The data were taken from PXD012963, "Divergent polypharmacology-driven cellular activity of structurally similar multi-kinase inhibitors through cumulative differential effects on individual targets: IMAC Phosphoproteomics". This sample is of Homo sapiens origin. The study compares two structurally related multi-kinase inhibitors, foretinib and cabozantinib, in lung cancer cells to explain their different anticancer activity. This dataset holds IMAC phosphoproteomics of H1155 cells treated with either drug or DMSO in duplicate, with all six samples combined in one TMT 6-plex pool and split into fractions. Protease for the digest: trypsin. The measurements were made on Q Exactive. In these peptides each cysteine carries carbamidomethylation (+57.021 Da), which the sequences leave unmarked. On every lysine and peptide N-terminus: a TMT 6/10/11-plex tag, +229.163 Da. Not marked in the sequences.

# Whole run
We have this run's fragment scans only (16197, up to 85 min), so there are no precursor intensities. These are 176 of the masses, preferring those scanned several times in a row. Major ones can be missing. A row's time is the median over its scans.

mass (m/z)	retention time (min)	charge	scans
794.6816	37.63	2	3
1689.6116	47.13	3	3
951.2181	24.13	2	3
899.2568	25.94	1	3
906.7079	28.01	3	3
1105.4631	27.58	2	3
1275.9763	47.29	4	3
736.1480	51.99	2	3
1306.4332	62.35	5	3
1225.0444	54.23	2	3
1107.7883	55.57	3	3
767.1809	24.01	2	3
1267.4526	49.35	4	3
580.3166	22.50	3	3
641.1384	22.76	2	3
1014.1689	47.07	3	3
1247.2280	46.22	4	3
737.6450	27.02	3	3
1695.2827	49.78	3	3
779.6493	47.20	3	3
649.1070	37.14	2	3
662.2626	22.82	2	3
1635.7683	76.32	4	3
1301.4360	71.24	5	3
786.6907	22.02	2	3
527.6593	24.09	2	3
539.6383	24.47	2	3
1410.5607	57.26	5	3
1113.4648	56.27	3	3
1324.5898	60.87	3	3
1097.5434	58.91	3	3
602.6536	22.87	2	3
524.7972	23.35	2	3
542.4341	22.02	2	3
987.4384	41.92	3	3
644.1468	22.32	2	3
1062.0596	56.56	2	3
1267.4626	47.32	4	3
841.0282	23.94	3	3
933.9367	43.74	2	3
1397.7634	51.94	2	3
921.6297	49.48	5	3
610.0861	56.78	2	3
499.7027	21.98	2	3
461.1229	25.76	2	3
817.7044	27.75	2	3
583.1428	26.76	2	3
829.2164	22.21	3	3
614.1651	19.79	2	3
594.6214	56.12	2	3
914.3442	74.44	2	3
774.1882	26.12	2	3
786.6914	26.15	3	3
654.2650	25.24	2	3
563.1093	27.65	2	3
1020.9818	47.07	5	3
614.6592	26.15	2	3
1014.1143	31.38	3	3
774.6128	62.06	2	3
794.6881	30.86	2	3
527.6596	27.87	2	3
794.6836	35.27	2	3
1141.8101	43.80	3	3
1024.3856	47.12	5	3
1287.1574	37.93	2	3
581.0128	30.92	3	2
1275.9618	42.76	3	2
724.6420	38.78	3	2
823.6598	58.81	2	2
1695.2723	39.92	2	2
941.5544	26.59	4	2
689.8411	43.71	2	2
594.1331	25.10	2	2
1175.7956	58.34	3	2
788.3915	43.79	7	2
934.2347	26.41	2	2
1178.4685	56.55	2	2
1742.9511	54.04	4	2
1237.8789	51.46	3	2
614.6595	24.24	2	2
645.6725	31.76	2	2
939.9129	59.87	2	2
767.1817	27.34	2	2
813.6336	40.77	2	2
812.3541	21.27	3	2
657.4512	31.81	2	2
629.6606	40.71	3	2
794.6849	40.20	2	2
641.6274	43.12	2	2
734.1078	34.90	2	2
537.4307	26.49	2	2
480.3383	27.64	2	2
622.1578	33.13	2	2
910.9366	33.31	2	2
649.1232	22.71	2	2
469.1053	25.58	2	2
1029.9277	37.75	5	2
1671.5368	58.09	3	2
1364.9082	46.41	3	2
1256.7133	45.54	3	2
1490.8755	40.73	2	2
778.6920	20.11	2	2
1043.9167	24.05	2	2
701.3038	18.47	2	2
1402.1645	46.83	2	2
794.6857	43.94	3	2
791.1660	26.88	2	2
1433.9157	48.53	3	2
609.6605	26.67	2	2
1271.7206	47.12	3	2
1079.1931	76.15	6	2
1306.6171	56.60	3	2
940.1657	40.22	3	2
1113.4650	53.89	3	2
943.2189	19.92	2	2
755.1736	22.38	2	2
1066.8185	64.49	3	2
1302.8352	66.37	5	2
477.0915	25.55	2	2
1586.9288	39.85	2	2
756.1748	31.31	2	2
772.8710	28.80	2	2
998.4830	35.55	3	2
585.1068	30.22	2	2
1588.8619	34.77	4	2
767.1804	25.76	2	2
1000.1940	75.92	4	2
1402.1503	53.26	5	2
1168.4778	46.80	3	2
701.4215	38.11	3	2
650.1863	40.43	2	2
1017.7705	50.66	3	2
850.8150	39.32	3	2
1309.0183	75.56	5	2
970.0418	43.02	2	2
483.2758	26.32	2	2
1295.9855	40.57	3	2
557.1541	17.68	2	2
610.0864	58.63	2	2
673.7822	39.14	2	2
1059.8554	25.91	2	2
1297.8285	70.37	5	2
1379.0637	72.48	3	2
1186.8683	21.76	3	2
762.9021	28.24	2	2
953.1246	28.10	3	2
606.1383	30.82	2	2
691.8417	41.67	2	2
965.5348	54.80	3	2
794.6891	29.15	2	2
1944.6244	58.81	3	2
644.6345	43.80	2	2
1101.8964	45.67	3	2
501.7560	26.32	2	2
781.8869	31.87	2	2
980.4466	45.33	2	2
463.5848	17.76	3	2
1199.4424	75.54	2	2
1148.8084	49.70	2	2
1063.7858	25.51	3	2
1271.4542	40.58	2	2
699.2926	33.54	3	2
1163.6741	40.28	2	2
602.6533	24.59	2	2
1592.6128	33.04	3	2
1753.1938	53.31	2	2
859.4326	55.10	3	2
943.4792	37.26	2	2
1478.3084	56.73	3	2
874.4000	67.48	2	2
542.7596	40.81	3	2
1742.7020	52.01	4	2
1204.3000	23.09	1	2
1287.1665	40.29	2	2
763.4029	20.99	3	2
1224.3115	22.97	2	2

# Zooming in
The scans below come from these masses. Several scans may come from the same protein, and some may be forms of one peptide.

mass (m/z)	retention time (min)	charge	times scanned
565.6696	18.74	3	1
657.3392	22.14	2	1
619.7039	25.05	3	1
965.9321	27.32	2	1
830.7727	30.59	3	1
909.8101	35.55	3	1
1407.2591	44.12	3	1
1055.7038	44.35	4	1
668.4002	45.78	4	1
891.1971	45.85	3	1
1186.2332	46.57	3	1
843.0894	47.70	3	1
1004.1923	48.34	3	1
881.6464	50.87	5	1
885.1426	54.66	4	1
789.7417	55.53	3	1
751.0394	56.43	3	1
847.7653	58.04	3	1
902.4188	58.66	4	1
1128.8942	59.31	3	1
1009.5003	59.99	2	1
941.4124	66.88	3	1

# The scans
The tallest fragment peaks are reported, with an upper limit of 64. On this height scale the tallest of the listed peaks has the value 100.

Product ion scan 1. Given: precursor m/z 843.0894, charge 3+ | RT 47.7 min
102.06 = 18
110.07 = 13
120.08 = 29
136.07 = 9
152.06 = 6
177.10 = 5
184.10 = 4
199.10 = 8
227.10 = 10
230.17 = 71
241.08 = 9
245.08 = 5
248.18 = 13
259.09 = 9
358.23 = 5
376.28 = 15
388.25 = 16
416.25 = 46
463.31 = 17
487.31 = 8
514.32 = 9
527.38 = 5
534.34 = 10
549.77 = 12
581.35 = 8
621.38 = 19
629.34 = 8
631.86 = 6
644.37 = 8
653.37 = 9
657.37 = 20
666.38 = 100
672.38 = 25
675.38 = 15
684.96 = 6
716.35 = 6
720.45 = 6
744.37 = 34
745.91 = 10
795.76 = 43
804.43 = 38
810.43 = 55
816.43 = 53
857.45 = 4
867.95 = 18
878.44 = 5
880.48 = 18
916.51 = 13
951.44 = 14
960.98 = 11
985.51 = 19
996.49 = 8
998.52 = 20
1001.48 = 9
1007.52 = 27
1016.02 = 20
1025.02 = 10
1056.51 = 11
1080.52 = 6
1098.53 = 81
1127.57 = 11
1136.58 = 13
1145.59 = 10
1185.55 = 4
First choice: WPFSGKTS(ph)PPCSPANLSR
Reliability: 0.85
Annotation:
m/z 120.08: immonium F
m/z 230.17: cleaved tag
m/z 388.25: a1
m/z 416.25: b1
m/z 549.77: y10++
m/z 581.35: b6++
m/z 631.86: b7++
m/z 657.37: y6
m/z 666.38: b8-H3PO4++
m/z 804.43: b5
m/z 810.43: precursor-H3PO4+++
m/z 1001.48: y9
m/z 1007.52: y17-H3PO4++
m/z 1056.51: y17++
m/z 1080.52: y10-H2O
m/z 1098.53: y10

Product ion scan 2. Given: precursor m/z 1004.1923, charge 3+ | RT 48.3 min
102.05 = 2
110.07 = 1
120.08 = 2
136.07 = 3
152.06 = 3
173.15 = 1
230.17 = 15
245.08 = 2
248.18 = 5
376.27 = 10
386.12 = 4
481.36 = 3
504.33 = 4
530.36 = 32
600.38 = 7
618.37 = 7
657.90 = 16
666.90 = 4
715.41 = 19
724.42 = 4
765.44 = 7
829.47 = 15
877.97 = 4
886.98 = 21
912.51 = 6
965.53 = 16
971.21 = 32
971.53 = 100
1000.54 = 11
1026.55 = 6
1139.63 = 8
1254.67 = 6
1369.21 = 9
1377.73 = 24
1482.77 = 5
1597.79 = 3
First choice: KKDAS(ph)DDLDDLNFFNQK as its M+1 isotope
Reliability: 0.99
Annotation:
m/z 120.08: immonium F
m/z 230.17: cleaved tag
m/z 376.27: y1
m/z 504.33: y2
m/z 530.36: b3++
m/z 600.38: b5-H3PO4++
m/z 618.37: y3
m/z 657.90: b6-H3PO4++
m/z 715.41: b7-H3PO4++
m/z 765.44: y4
m/z 829.47: b9-H3PO4++
m/z 886.98: b10-H3PO4++
m/z 912.51: y5
m/z 971.21: precursor-H3PO4+++
m/z 1000.54: b12-H3PO4++
m/z 1026.55: y6
m/z 1139.63: y7
m/z 1254.67: y8
m/z 1482.77: y10
m/z 1597.79: y11

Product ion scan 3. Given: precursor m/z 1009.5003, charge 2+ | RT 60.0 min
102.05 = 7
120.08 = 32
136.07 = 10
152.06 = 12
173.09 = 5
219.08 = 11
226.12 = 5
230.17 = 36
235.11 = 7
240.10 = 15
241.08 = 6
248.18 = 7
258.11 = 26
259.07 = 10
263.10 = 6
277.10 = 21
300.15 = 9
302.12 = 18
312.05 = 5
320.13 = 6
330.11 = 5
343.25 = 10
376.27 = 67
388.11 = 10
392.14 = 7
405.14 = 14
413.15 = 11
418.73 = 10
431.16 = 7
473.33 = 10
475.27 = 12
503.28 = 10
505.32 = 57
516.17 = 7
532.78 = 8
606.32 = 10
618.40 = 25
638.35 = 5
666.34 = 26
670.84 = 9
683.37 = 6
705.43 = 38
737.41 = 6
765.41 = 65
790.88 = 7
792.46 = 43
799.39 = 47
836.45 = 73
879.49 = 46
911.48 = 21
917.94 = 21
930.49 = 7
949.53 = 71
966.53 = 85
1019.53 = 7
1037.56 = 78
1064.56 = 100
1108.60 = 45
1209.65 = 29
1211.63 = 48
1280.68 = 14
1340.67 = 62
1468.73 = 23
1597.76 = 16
First choice: LCYVALDFEQEM(ox)VR
Reliability: 0.99
Annotation:
m/z 102.05: immonium E
m/z 120.08: immonium F
m/z 230.17: cleaved tag
m/z 300.15: int ALD
m/z 343.25: b1
m/z 392.14: int DFE
m/z 503.28: b2
m/z 638.35: a3
m/z 666.34: b3
m/z 765.41: b4
m/z 836.45: b5
m/z 949.53: b6
m/z 1064.56: b7
m/z 1211.63: b8
m/z 1340.67: b9
m/z 1468.73: b10
m/z 1597.76: b11

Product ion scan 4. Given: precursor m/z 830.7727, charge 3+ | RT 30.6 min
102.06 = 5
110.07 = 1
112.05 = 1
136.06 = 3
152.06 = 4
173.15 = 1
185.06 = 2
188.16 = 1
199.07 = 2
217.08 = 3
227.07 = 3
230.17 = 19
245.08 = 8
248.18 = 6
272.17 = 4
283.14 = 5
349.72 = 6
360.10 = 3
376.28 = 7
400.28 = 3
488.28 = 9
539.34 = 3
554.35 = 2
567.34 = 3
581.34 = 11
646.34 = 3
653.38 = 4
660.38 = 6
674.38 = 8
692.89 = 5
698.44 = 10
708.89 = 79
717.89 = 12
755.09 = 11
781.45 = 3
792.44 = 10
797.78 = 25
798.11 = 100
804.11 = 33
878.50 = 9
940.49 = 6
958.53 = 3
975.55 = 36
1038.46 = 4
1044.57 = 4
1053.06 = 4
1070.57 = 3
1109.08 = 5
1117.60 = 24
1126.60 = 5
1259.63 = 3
First choice: GSSANASKWS(ph)PPQNYK as its M+1 isotope
Reliability: 0.99
Annotation:
m/z 230.17: cleaved tag
m/z 376.28: y1
m/z 488.28: y6++
m/z 539.34: y2
m/z 581.34: b8++
m/z 646.34: b5
m/z 653.38: y3
m/z 674.38: b9++
m/z 708.89: b10-H3PO4++
m/z 781.45: y4
m/z 797.78: precursor-H3PO4+++
m/z 798.11: precursor-H3PO4+++ 13C
m/z 878.50: y5
m/z 958.53: y6-NH3
m/z 975.55: y6
m/z 1044.57: y7-H3PO4
m/z 1053.06: y15-H3PO4++

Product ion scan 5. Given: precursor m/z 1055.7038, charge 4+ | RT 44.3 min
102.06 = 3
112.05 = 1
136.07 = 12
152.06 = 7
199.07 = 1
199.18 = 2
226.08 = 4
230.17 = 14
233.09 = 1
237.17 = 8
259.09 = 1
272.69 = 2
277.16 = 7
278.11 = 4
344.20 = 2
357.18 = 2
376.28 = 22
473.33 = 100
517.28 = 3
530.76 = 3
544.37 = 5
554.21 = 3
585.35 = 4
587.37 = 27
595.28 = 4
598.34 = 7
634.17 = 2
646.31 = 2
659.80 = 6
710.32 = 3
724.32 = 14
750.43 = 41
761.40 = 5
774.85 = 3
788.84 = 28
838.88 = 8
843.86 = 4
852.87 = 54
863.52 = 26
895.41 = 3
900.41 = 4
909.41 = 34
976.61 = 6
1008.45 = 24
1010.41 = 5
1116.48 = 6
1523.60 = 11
First choice: TGEEREEEEEEQIS(ph)ESES(ph)EDEENEIIYNPK as its M+2 isotope
Reliability: 0.55
Could also be: TGEEREEEEEEQISES(ph)ES(ph)EDEENEIIYNPK as its M+2 isotope (0.30); TGEEREEEEEEQIS(ph)ES(ph)ESEDEENEIIYNPK as its M+2 isotope (0.10)
Too few site-determining ions to place the modification firmly.
Annotation for the first candidate:
m/z 102.06: immonium E
m/z 136.07: immonium Y
m/z 230.17: cleaved tag
m/z 237.17: y2++
m/z 259.09: int EE
m/z 278.11: int YN
m/z 357.18: int NEI
m/z 376.28: y1
m/z 473.33: y2
m/z 517.28: b3
m/z 530.76: b7++
m/z 587.37: y3
m/z 595.28: b8++
m/z 659.80: b9++
m/z 724.32: b10++
m/z 750.43: y4
m/z 788.84: b11++
m/z 852.87: b12++
m/z 863.52: y5
m/z 900.41: b13-H2O++
m/z 909.41: b13++
m/z 976.61: y6
m/z 1008.45: b15-H3PO4++
m/z 1116.48: b17-H3PO4++

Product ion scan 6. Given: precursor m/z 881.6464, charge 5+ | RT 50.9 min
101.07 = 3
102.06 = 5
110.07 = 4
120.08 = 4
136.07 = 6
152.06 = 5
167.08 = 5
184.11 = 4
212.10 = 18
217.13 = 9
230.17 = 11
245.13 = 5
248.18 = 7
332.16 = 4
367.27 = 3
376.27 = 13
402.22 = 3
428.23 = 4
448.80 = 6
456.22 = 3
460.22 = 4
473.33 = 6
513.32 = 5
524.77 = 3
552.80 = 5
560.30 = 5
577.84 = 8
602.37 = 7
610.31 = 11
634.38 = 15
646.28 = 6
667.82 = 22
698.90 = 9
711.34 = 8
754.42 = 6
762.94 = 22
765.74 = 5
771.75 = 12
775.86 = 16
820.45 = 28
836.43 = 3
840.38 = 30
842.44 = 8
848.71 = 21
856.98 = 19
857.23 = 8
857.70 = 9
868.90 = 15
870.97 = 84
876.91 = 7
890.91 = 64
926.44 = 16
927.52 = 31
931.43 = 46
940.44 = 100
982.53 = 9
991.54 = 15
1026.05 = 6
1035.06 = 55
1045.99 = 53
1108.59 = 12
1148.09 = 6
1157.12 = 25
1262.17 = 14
First choice: GDEDTKDDSEETVPNPFSQLTDQELEEYKK as its M+1 isotope
Reliability: 0.98
Annotation:
m/z 101.07: immonium Q
m/z 102.06: immonium E
m/z 120.08: immonium F
m/z 184.11: int PN-CO
m/z 212.10: int PN
m/z 217.13: int PF-CO
m/z 230.17: cleaved tag
m/z 245.13: int PF
m/z 332.16: int PFS
m/z 367.27: y2++
m/z 376.27: y1
m/z 402.22: b2
m/z 448.80: y3++
m/z 456.22: int PNPF
m/z 460.22: int PFSQ
m/z 513.32: y4++
m/z 552.80: b6++
m/z 577.84: y5++
m/z 610.31: b7++
m/z 634.38: y6++
m/z 646.28: b4
m/z 667.82: b8++
m/z 698.90: y7++
m/z 711.34: b9++
m/z 754.42: y8-NH3++
m/z 762.94: y8++
m/z 771.75: y15+++
m/z 775.86: b10++
m/z 820.45: y9++
m/z 840.38: b11++
m/z 870.97: y10++
m/z 890.91: b12++
m/z 927.52: y11++
m/z 931.43: b13-H2O++
m/z 940.44: b13++
m/z 982.53: y12-H2O++
m/z 991.54: y12++
m/z 1026.05: y13-H2O++
m/z 1035.06: y13++
m/z 1045.99: b15++
m/z 1108.59: y14++
m/z 1157.12: y15++

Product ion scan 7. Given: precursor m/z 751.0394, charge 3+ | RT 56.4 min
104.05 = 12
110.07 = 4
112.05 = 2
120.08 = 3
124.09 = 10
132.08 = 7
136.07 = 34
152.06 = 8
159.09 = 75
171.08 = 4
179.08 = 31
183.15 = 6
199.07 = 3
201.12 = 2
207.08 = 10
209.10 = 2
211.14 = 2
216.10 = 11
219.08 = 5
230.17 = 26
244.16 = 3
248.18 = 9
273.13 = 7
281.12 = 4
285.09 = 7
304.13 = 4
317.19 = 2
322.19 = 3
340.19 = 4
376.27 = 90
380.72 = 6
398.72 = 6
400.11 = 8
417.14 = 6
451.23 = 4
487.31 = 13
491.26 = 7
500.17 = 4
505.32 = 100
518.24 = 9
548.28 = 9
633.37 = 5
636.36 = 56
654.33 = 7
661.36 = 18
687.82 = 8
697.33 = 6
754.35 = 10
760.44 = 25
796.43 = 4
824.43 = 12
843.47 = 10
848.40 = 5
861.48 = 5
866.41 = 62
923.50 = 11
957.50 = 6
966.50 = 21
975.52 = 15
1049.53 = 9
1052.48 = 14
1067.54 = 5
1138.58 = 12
First choice: none found

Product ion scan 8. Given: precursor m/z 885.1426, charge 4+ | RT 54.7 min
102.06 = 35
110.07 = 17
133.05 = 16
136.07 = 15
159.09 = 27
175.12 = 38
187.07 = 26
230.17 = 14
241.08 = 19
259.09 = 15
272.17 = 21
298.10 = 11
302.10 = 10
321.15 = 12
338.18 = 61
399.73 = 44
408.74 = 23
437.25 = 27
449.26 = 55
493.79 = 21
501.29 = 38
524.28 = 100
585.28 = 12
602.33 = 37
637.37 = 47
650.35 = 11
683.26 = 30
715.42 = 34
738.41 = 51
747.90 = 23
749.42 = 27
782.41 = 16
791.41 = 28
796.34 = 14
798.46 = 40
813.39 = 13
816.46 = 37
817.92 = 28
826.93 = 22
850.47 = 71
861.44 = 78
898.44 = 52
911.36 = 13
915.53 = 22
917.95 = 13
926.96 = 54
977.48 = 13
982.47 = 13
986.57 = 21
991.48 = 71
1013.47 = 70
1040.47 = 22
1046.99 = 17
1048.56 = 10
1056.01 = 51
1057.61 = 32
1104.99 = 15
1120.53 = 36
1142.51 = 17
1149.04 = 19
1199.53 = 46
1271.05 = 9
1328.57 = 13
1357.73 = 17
First choice: VGDTITVAAWNHSAS(ph)MEEEGEDCTLSVYR as its M+1 isotope
Reliability: 0.75
Could also be: VGDTITVAAWNHS(ph)ASMEEEGEDCTLSVYR as its M+1 isotope (0.25)
Too few site-determining ions to place the modification firmly.
Annotation for the first candidate:
m/z 102.06: immonium E
m/z 110.07: immonium H
m/z 175.12: y1
m/z 187.07: int EG
m/z 230.17: cleaved tag
m/z 241.08: int EE-H2O
m/z 259.09: int EE
m/z 302.10: int GED
m/z 321.15: y2-NH3
m/z 338.18: y2
m/z 437.25: y3
m/z 501.29: b3
m/z 524.28: y4
m/z 602.33: b4
m/z 637.37: y5
m/z 715.42: b5
m/z 738.41: y6
m/z 747.90: b12++
m/z 782.41: b13-H2O++
m/z 791.41: b13++
m/z 798.46: b6-H2O
m/z 816.46: b6
m/z 817.92: b14-H2O++
m/z 826.93: b14++
m/z 861.44: b15-H3PO4++
m/z 898.44: y7
m/z 915.53: b7
m/z 926.96: b16-H3PO4++
m/z 986.57: b8
m/z 991.48: b17-H3PO4++
m/z 1013.47: y8
m/z 1040.47: b17++
m/z 1056.01: b18-H3PO4++
m/z 1057.61: b9
m/z 1104.99: b18++
m/z 1120.53: b19-H3PO4++
m/z 1142.51: y9
m/z 1149.04: b20-H3PO4++
m/z 1199.53: y10
m/z 1328.57: y11
m/z 1357.73: b11

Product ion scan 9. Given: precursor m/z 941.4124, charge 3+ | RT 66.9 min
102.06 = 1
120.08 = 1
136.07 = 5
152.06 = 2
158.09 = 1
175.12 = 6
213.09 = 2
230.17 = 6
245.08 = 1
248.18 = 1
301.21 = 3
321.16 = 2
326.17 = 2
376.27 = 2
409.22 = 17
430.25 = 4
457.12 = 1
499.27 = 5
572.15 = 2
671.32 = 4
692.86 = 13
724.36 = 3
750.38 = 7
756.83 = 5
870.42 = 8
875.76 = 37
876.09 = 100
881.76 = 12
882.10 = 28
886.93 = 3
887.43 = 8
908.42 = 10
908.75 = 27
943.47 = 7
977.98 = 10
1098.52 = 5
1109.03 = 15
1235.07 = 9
First choice: AES(ph)GDS(ph)LGSEDRDLLYSIDAYR as its M+1 isotope
Reliability: 0.98
Annotation:
m/z 102.06: immonium E
m/z 136.07: immonium Y
m/z 158.09: y1-NH3
m/z 175.12: y1
m/z 230.17: cleaved tag
m/z 301.21: b1
m/z 321.16: y2-NH3
m/z 409.22: y3
m/z 430.25: b2
m/z 499.27: b3-H3PO4
m/z 671.32: b5-H3PO4
m/z 692.86: y11++
m/z 724.36: y6
m/z 750.38: y12++
m/z 886.93: y15++
m/z 887.43: y7
m/z 908.42: precursor-H3PO4+++
m/z 908.75: precursor-H3PO4+++ 13C
m/z 943.47: y16++
m/z 977.98: y17-H3PO4++

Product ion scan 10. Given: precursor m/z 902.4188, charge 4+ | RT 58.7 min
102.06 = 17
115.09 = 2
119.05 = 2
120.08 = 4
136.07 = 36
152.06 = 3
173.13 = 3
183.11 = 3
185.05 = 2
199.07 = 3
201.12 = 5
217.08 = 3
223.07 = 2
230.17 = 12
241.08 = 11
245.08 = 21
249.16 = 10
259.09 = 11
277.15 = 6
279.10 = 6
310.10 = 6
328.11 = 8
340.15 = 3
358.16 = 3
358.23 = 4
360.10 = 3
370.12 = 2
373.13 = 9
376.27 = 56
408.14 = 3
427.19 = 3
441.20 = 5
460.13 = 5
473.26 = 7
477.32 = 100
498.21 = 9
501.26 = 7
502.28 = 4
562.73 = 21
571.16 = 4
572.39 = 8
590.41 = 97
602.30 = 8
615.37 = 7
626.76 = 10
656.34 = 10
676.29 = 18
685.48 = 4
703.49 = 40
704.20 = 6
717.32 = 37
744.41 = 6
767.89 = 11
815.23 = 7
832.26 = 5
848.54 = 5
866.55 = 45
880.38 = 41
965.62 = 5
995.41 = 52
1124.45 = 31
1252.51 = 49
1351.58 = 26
First choice: QDEDYDEQVEESLQDEDDNDVYILTK as its M+1 isotope
Reliability: 0.80
Could also be: QDEDYDEQVEESLQDEDDN(deam)DVYILTK (0.15)
Either deamidation, or the instrument picked a heavier isotope.
Annotation for the first candidate:
m/z 102.06: immonium E
m/z 136.07: immonium Y
m/z 173.13: int SL-CO
m/z 183.11: int SL-H2O
m/z 199.07: int ES-H2O
m/z 201.12: int SL
m/z 217.08: int ES
m/z 230.17: cleaved tag
m/z 241.08: int EE-H2O
m/z 245.08: int DE
m/z 249.16: int YI-CO
m/z 259.09: int EE
m/z 277.15: int YI
m/z 279.10: int DY
m/z 340.15: int VEE-H2O
m/z 358.16: int VEE
m/z 358.23: b1
m/z 360.10: int DED
m/z 373.13: int DEQ
m/z 376.27: y1
m/z 408.14: int EDY
m/z 460.13: int DDND
m/z 473.26: b2
m/z 477.32: y2
m/z 572.39: y3-H2O
m/z 590.41: y3
m/z 602.30: b3
m/z 685.48: y4-H2O
m/z 703.49: y4
m/z 717.32: b4
m/z 848.54: y5-H2O
m/z 866.55: y5
m/z 880.38: b5
m/z 965.62: y6
m/z 995.41: b6
m/z 1124.45: b7
m/z 1252.51: b8
m/z 1351.58: b9

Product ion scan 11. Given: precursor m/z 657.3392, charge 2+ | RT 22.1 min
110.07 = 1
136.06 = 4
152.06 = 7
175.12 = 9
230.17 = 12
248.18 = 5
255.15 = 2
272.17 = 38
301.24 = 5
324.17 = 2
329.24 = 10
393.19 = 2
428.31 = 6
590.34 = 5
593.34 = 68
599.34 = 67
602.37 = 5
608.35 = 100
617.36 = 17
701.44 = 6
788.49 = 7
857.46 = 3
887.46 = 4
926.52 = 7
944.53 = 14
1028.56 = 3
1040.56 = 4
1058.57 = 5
First choice: VVSSVSSS(ph)PR
Reliability: 0.95
Annotation:
m/z 175.12: y1
m/z 230.17: cleaved tag
m/z 255.15: y2-NH3
m/z 272.17: y2
m/z 301.24: a1
m/z 329.24: b1
m/z 428.31: b2
m/z 602.37: b4
m/z 608.35: precursor-H3PO4++
m/z 701.44: b5
m/z 887.46: y9-H3PO4
m/z 944.53: b8-H3PO4

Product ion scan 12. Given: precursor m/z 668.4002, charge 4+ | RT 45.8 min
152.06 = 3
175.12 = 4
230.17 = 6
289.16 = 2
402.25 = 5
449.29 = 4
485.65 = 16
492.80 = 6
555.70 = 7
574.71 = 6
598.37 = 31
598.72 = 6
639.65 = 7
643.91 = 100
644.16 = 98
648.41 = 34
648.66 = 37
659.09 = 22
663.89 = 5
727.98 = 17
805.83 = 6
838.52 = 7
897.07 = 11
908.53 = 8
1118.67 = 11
First choice: RVPTTLSIKPLGAIS(ph)PVLNR
Reliability: 0.99
Annotation:
m/z 175.12: y1
m/z 230.17: cleaved tag
m/z 289.16: y2
m/z 402.25: y3
m/z 449.29: b6++
m/z 485.65: b9+++
m/z 492.80: b7++
m/z 555.70: b11+++
m/z 574.71: b12+++
m/z 598.37: y5
m/z 643.91: precursor-H3PO4++++
m/z 644.16: precursor-H3PO4++++ 13C
m/z 663.89: precursor-H2O++++
m/z 727.98: b9++
m/z 838.52: y14-H3PO4++
m/z 897.07: b13++
m/z 908.53: y9-H3PO4
m/z 1118.67: y11-H3PO4

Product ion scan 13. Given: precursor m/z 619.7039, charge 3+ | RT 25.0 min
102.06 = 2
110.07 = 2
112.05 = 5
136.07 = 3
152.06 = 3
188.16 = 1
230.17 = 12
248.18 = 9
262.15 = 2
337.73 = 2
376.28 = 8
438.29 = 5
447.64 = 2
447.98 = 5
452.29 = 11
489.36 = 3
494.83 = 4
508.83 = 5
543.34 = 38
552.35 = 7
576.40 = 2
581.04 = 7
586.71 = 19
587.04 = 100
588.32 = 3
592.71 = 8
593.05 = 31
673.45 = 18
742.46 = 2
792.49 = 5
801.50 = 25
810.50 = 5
First choice: SKTQLS(ph)PSIK as its M+1 isotope
Reliability: 0.95
Annotation:
m/z 230.17: cleaved tag
m/z 337.73: b2++
m/z 376.28: y1
m/z 452.29: b4++
m/z 489.36: y2
m/z 508.83: b5++
m/z 543.34: b6-H3PO4++
m/z 576.40: y3
m/z 586.71: precursor-H3PO4+++
m/z 587.04: precursor-H3PO4+++ 13C
m/z 673.45: y4
m/z 742.46: y5-H3PO4

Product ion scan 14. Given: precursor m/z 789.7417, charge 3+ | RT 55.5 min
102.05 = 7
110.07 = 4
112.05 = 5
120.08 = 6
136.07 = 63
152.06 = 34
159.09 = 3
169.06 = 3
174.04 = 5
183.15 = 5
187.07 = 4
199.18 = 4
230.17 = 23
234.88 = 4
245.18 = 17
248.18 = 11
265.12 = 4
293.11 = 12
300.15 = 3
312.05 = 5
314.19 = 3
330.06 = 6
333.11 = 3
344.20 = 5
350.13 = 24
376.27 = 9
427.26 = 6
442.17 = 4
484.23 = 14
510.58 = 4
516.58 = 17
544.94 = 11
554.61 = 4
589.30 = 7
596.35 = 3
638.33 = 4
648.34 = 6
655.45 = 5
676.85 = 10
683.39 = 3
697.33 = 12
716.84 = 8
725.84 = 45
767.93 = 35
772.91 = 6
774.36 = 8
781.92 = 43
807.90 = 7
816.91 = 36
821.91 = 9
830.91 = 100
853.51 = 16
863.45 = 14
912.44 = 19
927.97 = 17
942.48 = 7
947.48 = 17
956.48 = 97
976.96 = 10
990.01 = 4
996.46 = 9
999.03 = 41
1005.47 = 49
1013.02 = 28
First choice: LRRES(ph)PESEGPIYEGLIL
Reliability: 0.99
Annotation:
m/z 102.05: immonium E
m/z 169.06: int EG-H2O
m/z 187.07: int EG
m/z 230.17: cleaved tag
m/z 245.18: y2
m/z 265.12: int YE-CO
m/z 293.11: int YE
m/z 300.15: int EGL
m/z 350.13: int YEG
m/z 427.26: b5-H3PO4++
m/z 589.30: b7++
m/z 648.34: b9-H3PO4++
m/z 655.45: b3
m/z 676.85: b10-H3PO4++
m/z 697.33: b9++
m/z 716.84: b10-H2O++
m/z 725.84: b10++
m/z 774.36: b11++
m/z 781.92: b12-H3PO4++
m/z 821.91: b12-H2O++
m/z 830.91: b12++
m/z 853.51: b5-H3PO4
m/z 863.45: b13-H3PO4++
m/z 912.44: b13++
m/z 927.97: b14-H3PO4++
m/z 956.48: b15-H3PO4++
m/z 976.96: b14++
m/z 996.46: b15-H2O++
m/z 1005.47: b15++
m/z 1013.02: b16-H3PO4++

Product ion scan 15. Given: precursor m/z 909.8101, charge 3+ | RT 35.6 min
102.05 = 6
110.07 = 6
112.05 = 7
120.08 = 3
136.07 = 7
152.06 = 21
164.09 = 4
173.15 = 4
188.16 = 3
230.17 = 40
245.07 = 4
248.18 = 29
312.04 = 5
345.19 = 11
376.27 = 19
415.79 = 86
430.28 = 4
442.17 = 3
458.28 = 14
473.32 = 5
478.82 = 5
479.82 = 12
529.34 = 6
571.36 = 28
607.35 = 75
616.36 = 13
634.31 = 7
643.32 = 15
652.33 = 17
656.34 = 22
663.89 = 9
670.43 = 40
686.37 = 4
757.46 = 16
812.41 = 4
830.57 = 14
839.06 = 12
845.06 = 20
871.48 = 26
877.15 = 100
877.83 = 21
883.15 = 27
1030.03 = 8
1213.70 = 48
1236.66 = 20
First choice: DLLVSSGSNNSLPCGS(ph)PKK
Reliability: 0.99
Annotation:
m/z 230.17: cleaved tag
m/z 345.19: b1
m/z 376.27: y1
m/z 415.79: y3++
m/z 430.28: a2
m/z 458.28: b2
m/z 478.82: y5-H3PO4++
m/z 571.36: b3
m/z 607.35: y7-H3PO4++
m/z 656.34: y7++
m/z 663.89: y8-H3PO4++
m/z 670.43: b4
m/z 757.46: b5
m/z 830.57: y3
m/z 877.15: precursor-H3PO4+++
m/z 1213.70: y7-H3PO4

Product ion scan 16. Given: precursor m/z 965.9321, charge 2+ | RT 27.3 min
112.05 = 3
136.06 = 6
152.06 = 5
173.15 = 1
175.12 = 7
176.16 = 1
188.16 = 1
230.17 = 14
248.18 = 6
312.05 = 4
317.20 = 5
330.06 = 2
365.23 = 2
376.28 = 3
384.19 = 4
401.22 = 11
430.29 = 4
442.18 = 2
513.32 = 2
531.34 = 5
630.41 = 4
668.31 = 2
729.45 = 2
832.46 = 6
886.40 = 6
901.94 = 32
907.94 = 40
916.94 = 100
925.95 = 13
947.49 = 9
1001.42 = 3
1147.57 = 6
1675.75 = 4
First choice: SLTVSDDAESS(ph)EPER
Reliability: 0.55
Could also be: SLTVSDDAES(ph)SEPER (0.45)
Too few site-determining ions to place the modification firmly.
Annotation for the first candidate:
m/z 175.12: y1
m/z 230.17: cleaved tag
m/z 317.20: b1
m/z 384.19: y3-NH3
m/z 401.22: y3
m/z 430.29: b2
m/z 513.32: b3-H2O
m/z 531.34: b3
m/z 630.41: b4
m/z 832.46: b6
m/z 886.40: y8-H3PO4
m/z 916.94: precursor-H3PO4++
m/z 947.49: b7
m/z 1001.42: y9-H3PO4
m/z 1147.57: b9

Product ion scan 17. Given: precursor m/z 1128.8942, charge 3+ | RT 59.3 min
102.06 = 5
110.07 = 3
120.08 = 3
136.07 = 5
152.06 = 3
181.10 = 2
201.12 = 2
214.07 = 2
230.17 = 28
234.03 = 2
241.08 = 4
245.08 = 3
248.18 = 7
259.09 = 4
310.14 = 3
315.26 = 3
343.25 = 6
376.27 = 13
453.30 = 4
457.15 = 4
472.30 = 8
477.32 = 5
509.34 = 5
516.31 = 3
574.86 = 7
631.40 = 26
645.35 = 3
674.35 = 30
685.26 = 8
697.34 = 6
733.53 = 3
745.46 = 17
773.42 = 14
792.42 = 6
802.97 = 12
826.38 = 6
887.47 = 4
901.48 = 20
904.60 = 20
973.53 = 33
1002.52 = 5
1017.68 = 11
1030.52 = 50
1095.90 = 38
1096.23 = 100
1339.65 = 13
First choice: IESDVQEPT(ph)EPEDDLDIMLGNKK as its M+2 isotope
Reliability: 0.99
Annotation:
m/z 102.06: immonium E
m/z 230.17: cleaved tag
m/z 245.08: int ED
m/z 315.26: a1
m/z 343.25: b1
m/z 376.27: y1
m/z 457.15: int PEDD
m/z 472.30: b2
m/z 509.34: y5++
m/z 574.86: y6++
m/z 631.40: y7++
m/z 674.35: b4
m/z 685.26: int PEDDLD
m/z 733.53: y2
m/z 745.46: y9++
m/z 773.42: b5
m/z 802.97: y10++
m/z 901.48: b6
m/z 904.60: y4
m/z 973.53: y13++
m/z 1017.68: y5
m/z 1030.52: b7
m/z 1339.65: b10-H3PO4

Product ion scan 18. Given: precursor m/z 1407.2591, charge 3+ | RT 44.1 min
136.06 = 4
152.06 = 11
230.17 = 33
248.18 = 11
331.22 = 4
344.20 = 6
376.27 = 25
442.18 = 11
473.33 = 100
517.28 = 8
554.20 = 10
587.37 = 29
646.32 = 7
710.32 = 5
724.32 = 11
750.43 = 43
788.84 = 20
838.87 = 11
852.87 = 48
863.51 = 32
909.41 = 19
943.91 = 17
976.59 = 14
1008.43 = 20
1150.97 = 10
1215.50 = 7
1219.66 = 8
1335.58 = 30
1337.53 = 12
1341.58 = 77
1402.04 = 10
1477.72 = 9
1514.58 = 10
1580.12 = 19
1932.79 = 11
First choice: TGEEREEEEEEQIS(ph)ESES(ph)EDEENEIIYNPK as its M+2 isotope
Reliability: 0.55
Could also be: TGEEREEEEEEQIS(ph)ES(ph)ESEDEENEIIYNPK as its M+2 isotope (0.30); TGEEREEEEEEQISES(ph)ES(ph)EDEENEIIYNPK as its M+2 isotope (0.10)
Too few site-determining ions to place the modification firmly.
Annotation for the first candidate:
m/z 230.17: cleaved tag
m/z 331.22: b1
m/z 376.27: y1
m/z 473.33: y2
m/z 517.28: b3
m/z 587.37: y3
m/z 646.32: b4
m/z 724.32: b10++
m/z 750.43: y4
m/z 788.84: b11++
m/z 852.87: b12++
m/z 863.51: y5
m/z 909.41: b13++
m/z 943.91: b14-H3PO4++
m/z 976.59: y6
m/z 1008.43: b15-H3PO4++

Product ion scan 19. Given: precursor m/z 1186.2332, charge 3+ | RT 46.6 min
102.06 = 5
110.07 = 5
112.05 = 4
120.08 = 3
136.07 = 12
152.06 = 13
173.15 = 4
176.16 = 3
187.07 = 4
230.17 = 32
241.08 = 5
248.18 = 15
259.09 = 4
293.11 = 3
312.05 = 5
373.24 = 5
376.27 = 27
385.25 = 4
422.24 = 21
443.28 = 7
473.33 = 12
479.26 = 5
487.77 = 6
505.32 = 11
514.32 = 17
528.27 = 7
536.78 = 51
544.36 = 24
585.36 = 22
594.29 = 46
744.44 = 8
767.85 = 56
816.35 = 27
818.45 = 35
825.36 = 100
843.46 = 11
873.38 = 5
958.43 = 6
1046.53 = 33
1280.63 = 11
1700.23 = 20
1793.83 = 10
First choice: RRWDNDDMTDDIPESSLFSPMPSEEK as its M+1 isotope
Reliability: 0.90
Annotation:
m/z 102.06: immonium E
m/z 120.08: immonium F
m/z 230.17: cleaved tag
m/z 241.08: int EE-H2O
m/z 259.09: int EE
m/z 376.27: y1
m/z 422.24: b4++
m/z 479.26: b5++
m/z 505.32: y2
m/z 528.27: b6-NH3++
m/z 536.78: b6++
m/z 594.29: b7++
m/z 767.85: b10++
m/z 816.35: b11-H2O++
m/z 818.45: y5
m/z 825.36: b11++
m/z 873.38: b12-NH3++
m/z 1046.53: y7
m/z 1280.63: y9

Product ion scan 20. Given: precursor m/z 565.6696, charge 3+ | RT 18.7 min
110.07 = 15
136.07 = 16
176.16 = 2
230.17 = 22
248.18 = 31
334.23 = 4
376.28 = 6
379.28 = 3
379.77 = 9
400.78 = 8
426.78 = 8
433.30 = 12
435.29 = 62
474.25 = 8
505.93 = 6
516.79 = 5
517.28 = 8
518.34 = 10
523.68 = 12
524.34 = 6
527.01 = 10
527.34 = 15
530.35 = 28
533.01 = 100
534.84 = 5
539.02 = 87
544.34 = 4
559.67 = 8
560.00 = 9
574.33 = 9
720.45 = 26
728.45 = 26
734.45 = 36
First choice: GKRS(ph)PTPGK
Reliability: 0.80
Annotation:
m/z 230.17: cleaved tag
m/z 376.28: y1
m/z 400.78: b3++
m/z 433.30: y2
m/z 435.29: b4-H3PO4++
m/z 517.28: y7-H2O++
m/z 530.35: y3
m/z 533.01: precursor-H3PO4+++
m/z 559.67: precursor-H2O+++
m/z 560.00: precursor-NH3+++
m/z 574.33: b6-H2O++
m/z 728.45: y5

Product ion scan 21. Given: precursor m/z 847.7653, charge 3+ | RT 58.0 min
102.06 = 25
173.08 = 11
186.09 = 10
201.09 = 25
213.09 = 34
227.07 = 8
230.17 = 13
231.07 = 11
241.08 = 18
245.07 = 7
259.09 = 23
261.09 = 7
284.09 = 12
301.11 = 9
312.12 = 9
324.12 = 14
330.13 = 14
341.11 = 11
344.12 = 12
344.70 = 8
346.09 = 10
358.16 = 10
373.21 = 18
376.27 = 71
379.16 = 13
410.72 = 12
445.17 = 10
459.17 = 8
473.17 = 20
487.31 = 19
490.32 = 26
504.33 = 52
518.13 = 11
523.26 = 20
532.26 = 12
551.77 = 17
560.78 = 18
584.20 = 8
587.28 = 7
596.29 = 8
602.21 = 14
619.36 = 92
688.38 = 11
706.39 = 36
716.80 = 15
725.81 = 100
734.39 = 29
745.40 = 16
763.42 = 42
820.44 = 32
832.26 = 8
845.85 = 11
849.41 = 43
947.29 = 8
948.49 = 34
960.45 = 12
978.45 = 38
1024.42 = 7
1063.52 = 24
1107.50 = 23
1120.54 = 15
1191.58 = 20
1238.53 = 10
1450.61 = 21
First choice: ELICGACSDVSRAQMCPK as its M+1 isotope
Reliability: 0.25
Annotation:
m/z 102.06: immonium E
m/z 230.17: cleaved tag
m/z 376.27: y1
m/z 745.40: b4
m/z 978.45: y15++
m/z 1120.54: b8

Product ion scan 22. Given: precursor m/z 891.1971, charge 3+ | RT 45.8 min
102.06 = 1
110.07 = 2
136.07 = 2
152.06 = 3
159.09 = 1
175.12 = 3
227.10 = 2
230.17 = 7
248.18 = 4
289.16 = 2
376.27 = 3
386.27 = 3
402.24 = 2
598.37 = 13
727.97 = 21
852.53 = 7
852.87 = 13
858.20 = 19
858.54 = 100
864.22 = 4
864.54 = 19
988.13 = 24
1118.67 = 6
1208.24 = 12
First choice: RVPTTLSIKPLGAIS(ph)PVLNR as its M+1 isotope
Reliability: 0.90
Annotation:
m/z 175.12: y1
m/z 230.17: cleaved tag
m/z 289.16: y2
m/z 386.27: b1
m/z 402.24: y3
m/z 598.37: y5
m/z 727.97: b9++
m/z 858.20: precursor-H3PO4+++
m/z 858.54: precursor-H3PO4+++ 13C
m/z 988.13: b15-H3PO4++
m/z 1118.67: y11-H3PO4

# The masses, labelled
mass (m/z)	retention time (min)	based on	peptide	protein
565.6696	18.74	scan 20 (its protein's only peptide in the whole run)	GKRS(ph)PTPGK (uncertain)	MAP1A, if the peptide is right (rests on one peptide)
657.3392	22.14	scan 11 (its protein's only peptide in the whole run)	VVSSVSSS(ph)PR	KDM5A (rests on one peptide)
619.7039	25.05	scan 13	SKTQLS(ph)PSIK as its M+1 isotope	BOD1L1
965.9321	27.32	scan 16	SLTVSDDAESS(ph)EPER (site uncertain)	BOD1L1
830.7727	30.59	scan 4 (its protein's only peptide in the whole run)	GSSANASKWS(ph)PPQNYK as its M+1 isotope	ZFYVE19 (rests on one peptide)
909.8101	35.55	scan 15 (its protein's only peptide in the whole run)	DLLVSSGSNNSLPCGS(ph)PKK	PRR14L (rests on one peptide)
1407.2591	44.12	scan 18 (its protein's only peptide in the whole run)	TGEEREEEEEEQIS(ph)ESES(ph)EDEENEIIYNPK as its M+2 isotope (site uncertain)	SF3A3 (rests on one peptide)
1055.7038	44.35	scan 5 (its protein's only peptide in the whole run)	TGEEREEEEEEQIS(ph)ESES(ph)EDEENEIIYNPK as its M+2 isotope (site uncertain)	SF3A3 (rests on one peptide)
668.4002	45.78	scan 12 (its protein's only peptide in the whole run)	RVPTTLSIKPLGAIS(ph)PVLNR	PDZD8 (rests on one peptide)
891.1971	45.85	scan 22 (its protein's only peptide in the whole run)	RVPTTLSIKPLGAIS(ph)PVLNR as its M+1 isotope	PDZD8 (rests on one peptide)
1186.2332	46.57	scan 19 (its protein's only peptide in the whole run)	RRWDNDDMTDDIPESSLFSPMPSEEK as its M+1 isotope	ANLN (rests on one peptide)
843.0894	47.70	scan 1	WPFSGKTS(ph)PPCSPANLSR	PCYT1A
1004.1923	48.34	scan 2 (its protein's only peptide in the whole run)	KKDAS(ph)DDLDDLNFFNQK as its M+1 isotope	EIF2S2 (rests on one peptide)
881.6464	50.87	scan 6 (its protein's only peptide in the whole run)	GDEDTKDDSEETVPNPFSQLTDQELEEYKK as its M+1 isotope	ADD2 (rests on one peptide)
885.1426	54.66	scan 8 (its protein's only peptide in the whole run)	VGDTITVAAWNHSAS(ph)MEEEGEDCTLSVYR as its M+1 isotope (site uncertain)	LUZP1 (rests on one peptide)
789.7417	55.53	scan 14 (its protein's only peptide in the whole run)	LRRES(ph)PESEGPIYEGLIL	VPS35 (rests on one peptide)
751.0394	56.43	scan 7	unknown	-
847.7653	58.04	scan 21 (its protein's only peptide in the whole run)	ELICGACSDVSRAQMCPK as its M+1 isotope (only a guess)	MYCBP2, if the peptide is right (rests on one peptide)
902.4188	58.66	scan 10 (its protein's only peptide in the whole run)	QDEDYDEQVEESLQDEDDNDVYILTK as its M+1 isotope (uncertain)	IPO5 (rests on one peptide)
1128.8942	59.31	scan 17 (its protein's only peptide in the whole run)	IESDVQEPT(ph)EPEDDLDIMLGNKK as its M+2 isotope	EIF2S2 (rests on one peptide)
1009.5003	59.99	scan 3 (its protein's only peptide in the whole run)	LCYVALDFEQEM(ox)VR	ACTBL2 (rests on one peptide)
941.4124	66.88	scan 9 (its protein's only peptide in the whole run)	AES(ph)GDS(ph)LGSEDRDLLYSIDAYR as its M+1 isotope	ANLN (rests on one peptide)

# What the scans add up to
- Scans 2 and 17: 2 peptides of Eukaryotic translation initiation factor 2 subunit 2 (EIF2S2, P20042). These scans cover residues 63-79 and 103-125 of its 333 residues.
- Scans 9 and 19: 2 peptides of Anillin (ANLN, Q9NQW6). These scans cover residues 154-179 and 656-677 of its 1124 residues.
- Scans 13 and 16: 2 peptides of Biorientation of chromosomes in cell division protein 1-like 1 (BOD1L1, Q8NFC6). These scans cover residues 2954-2968 and 3014-3023 of its 3051 residues.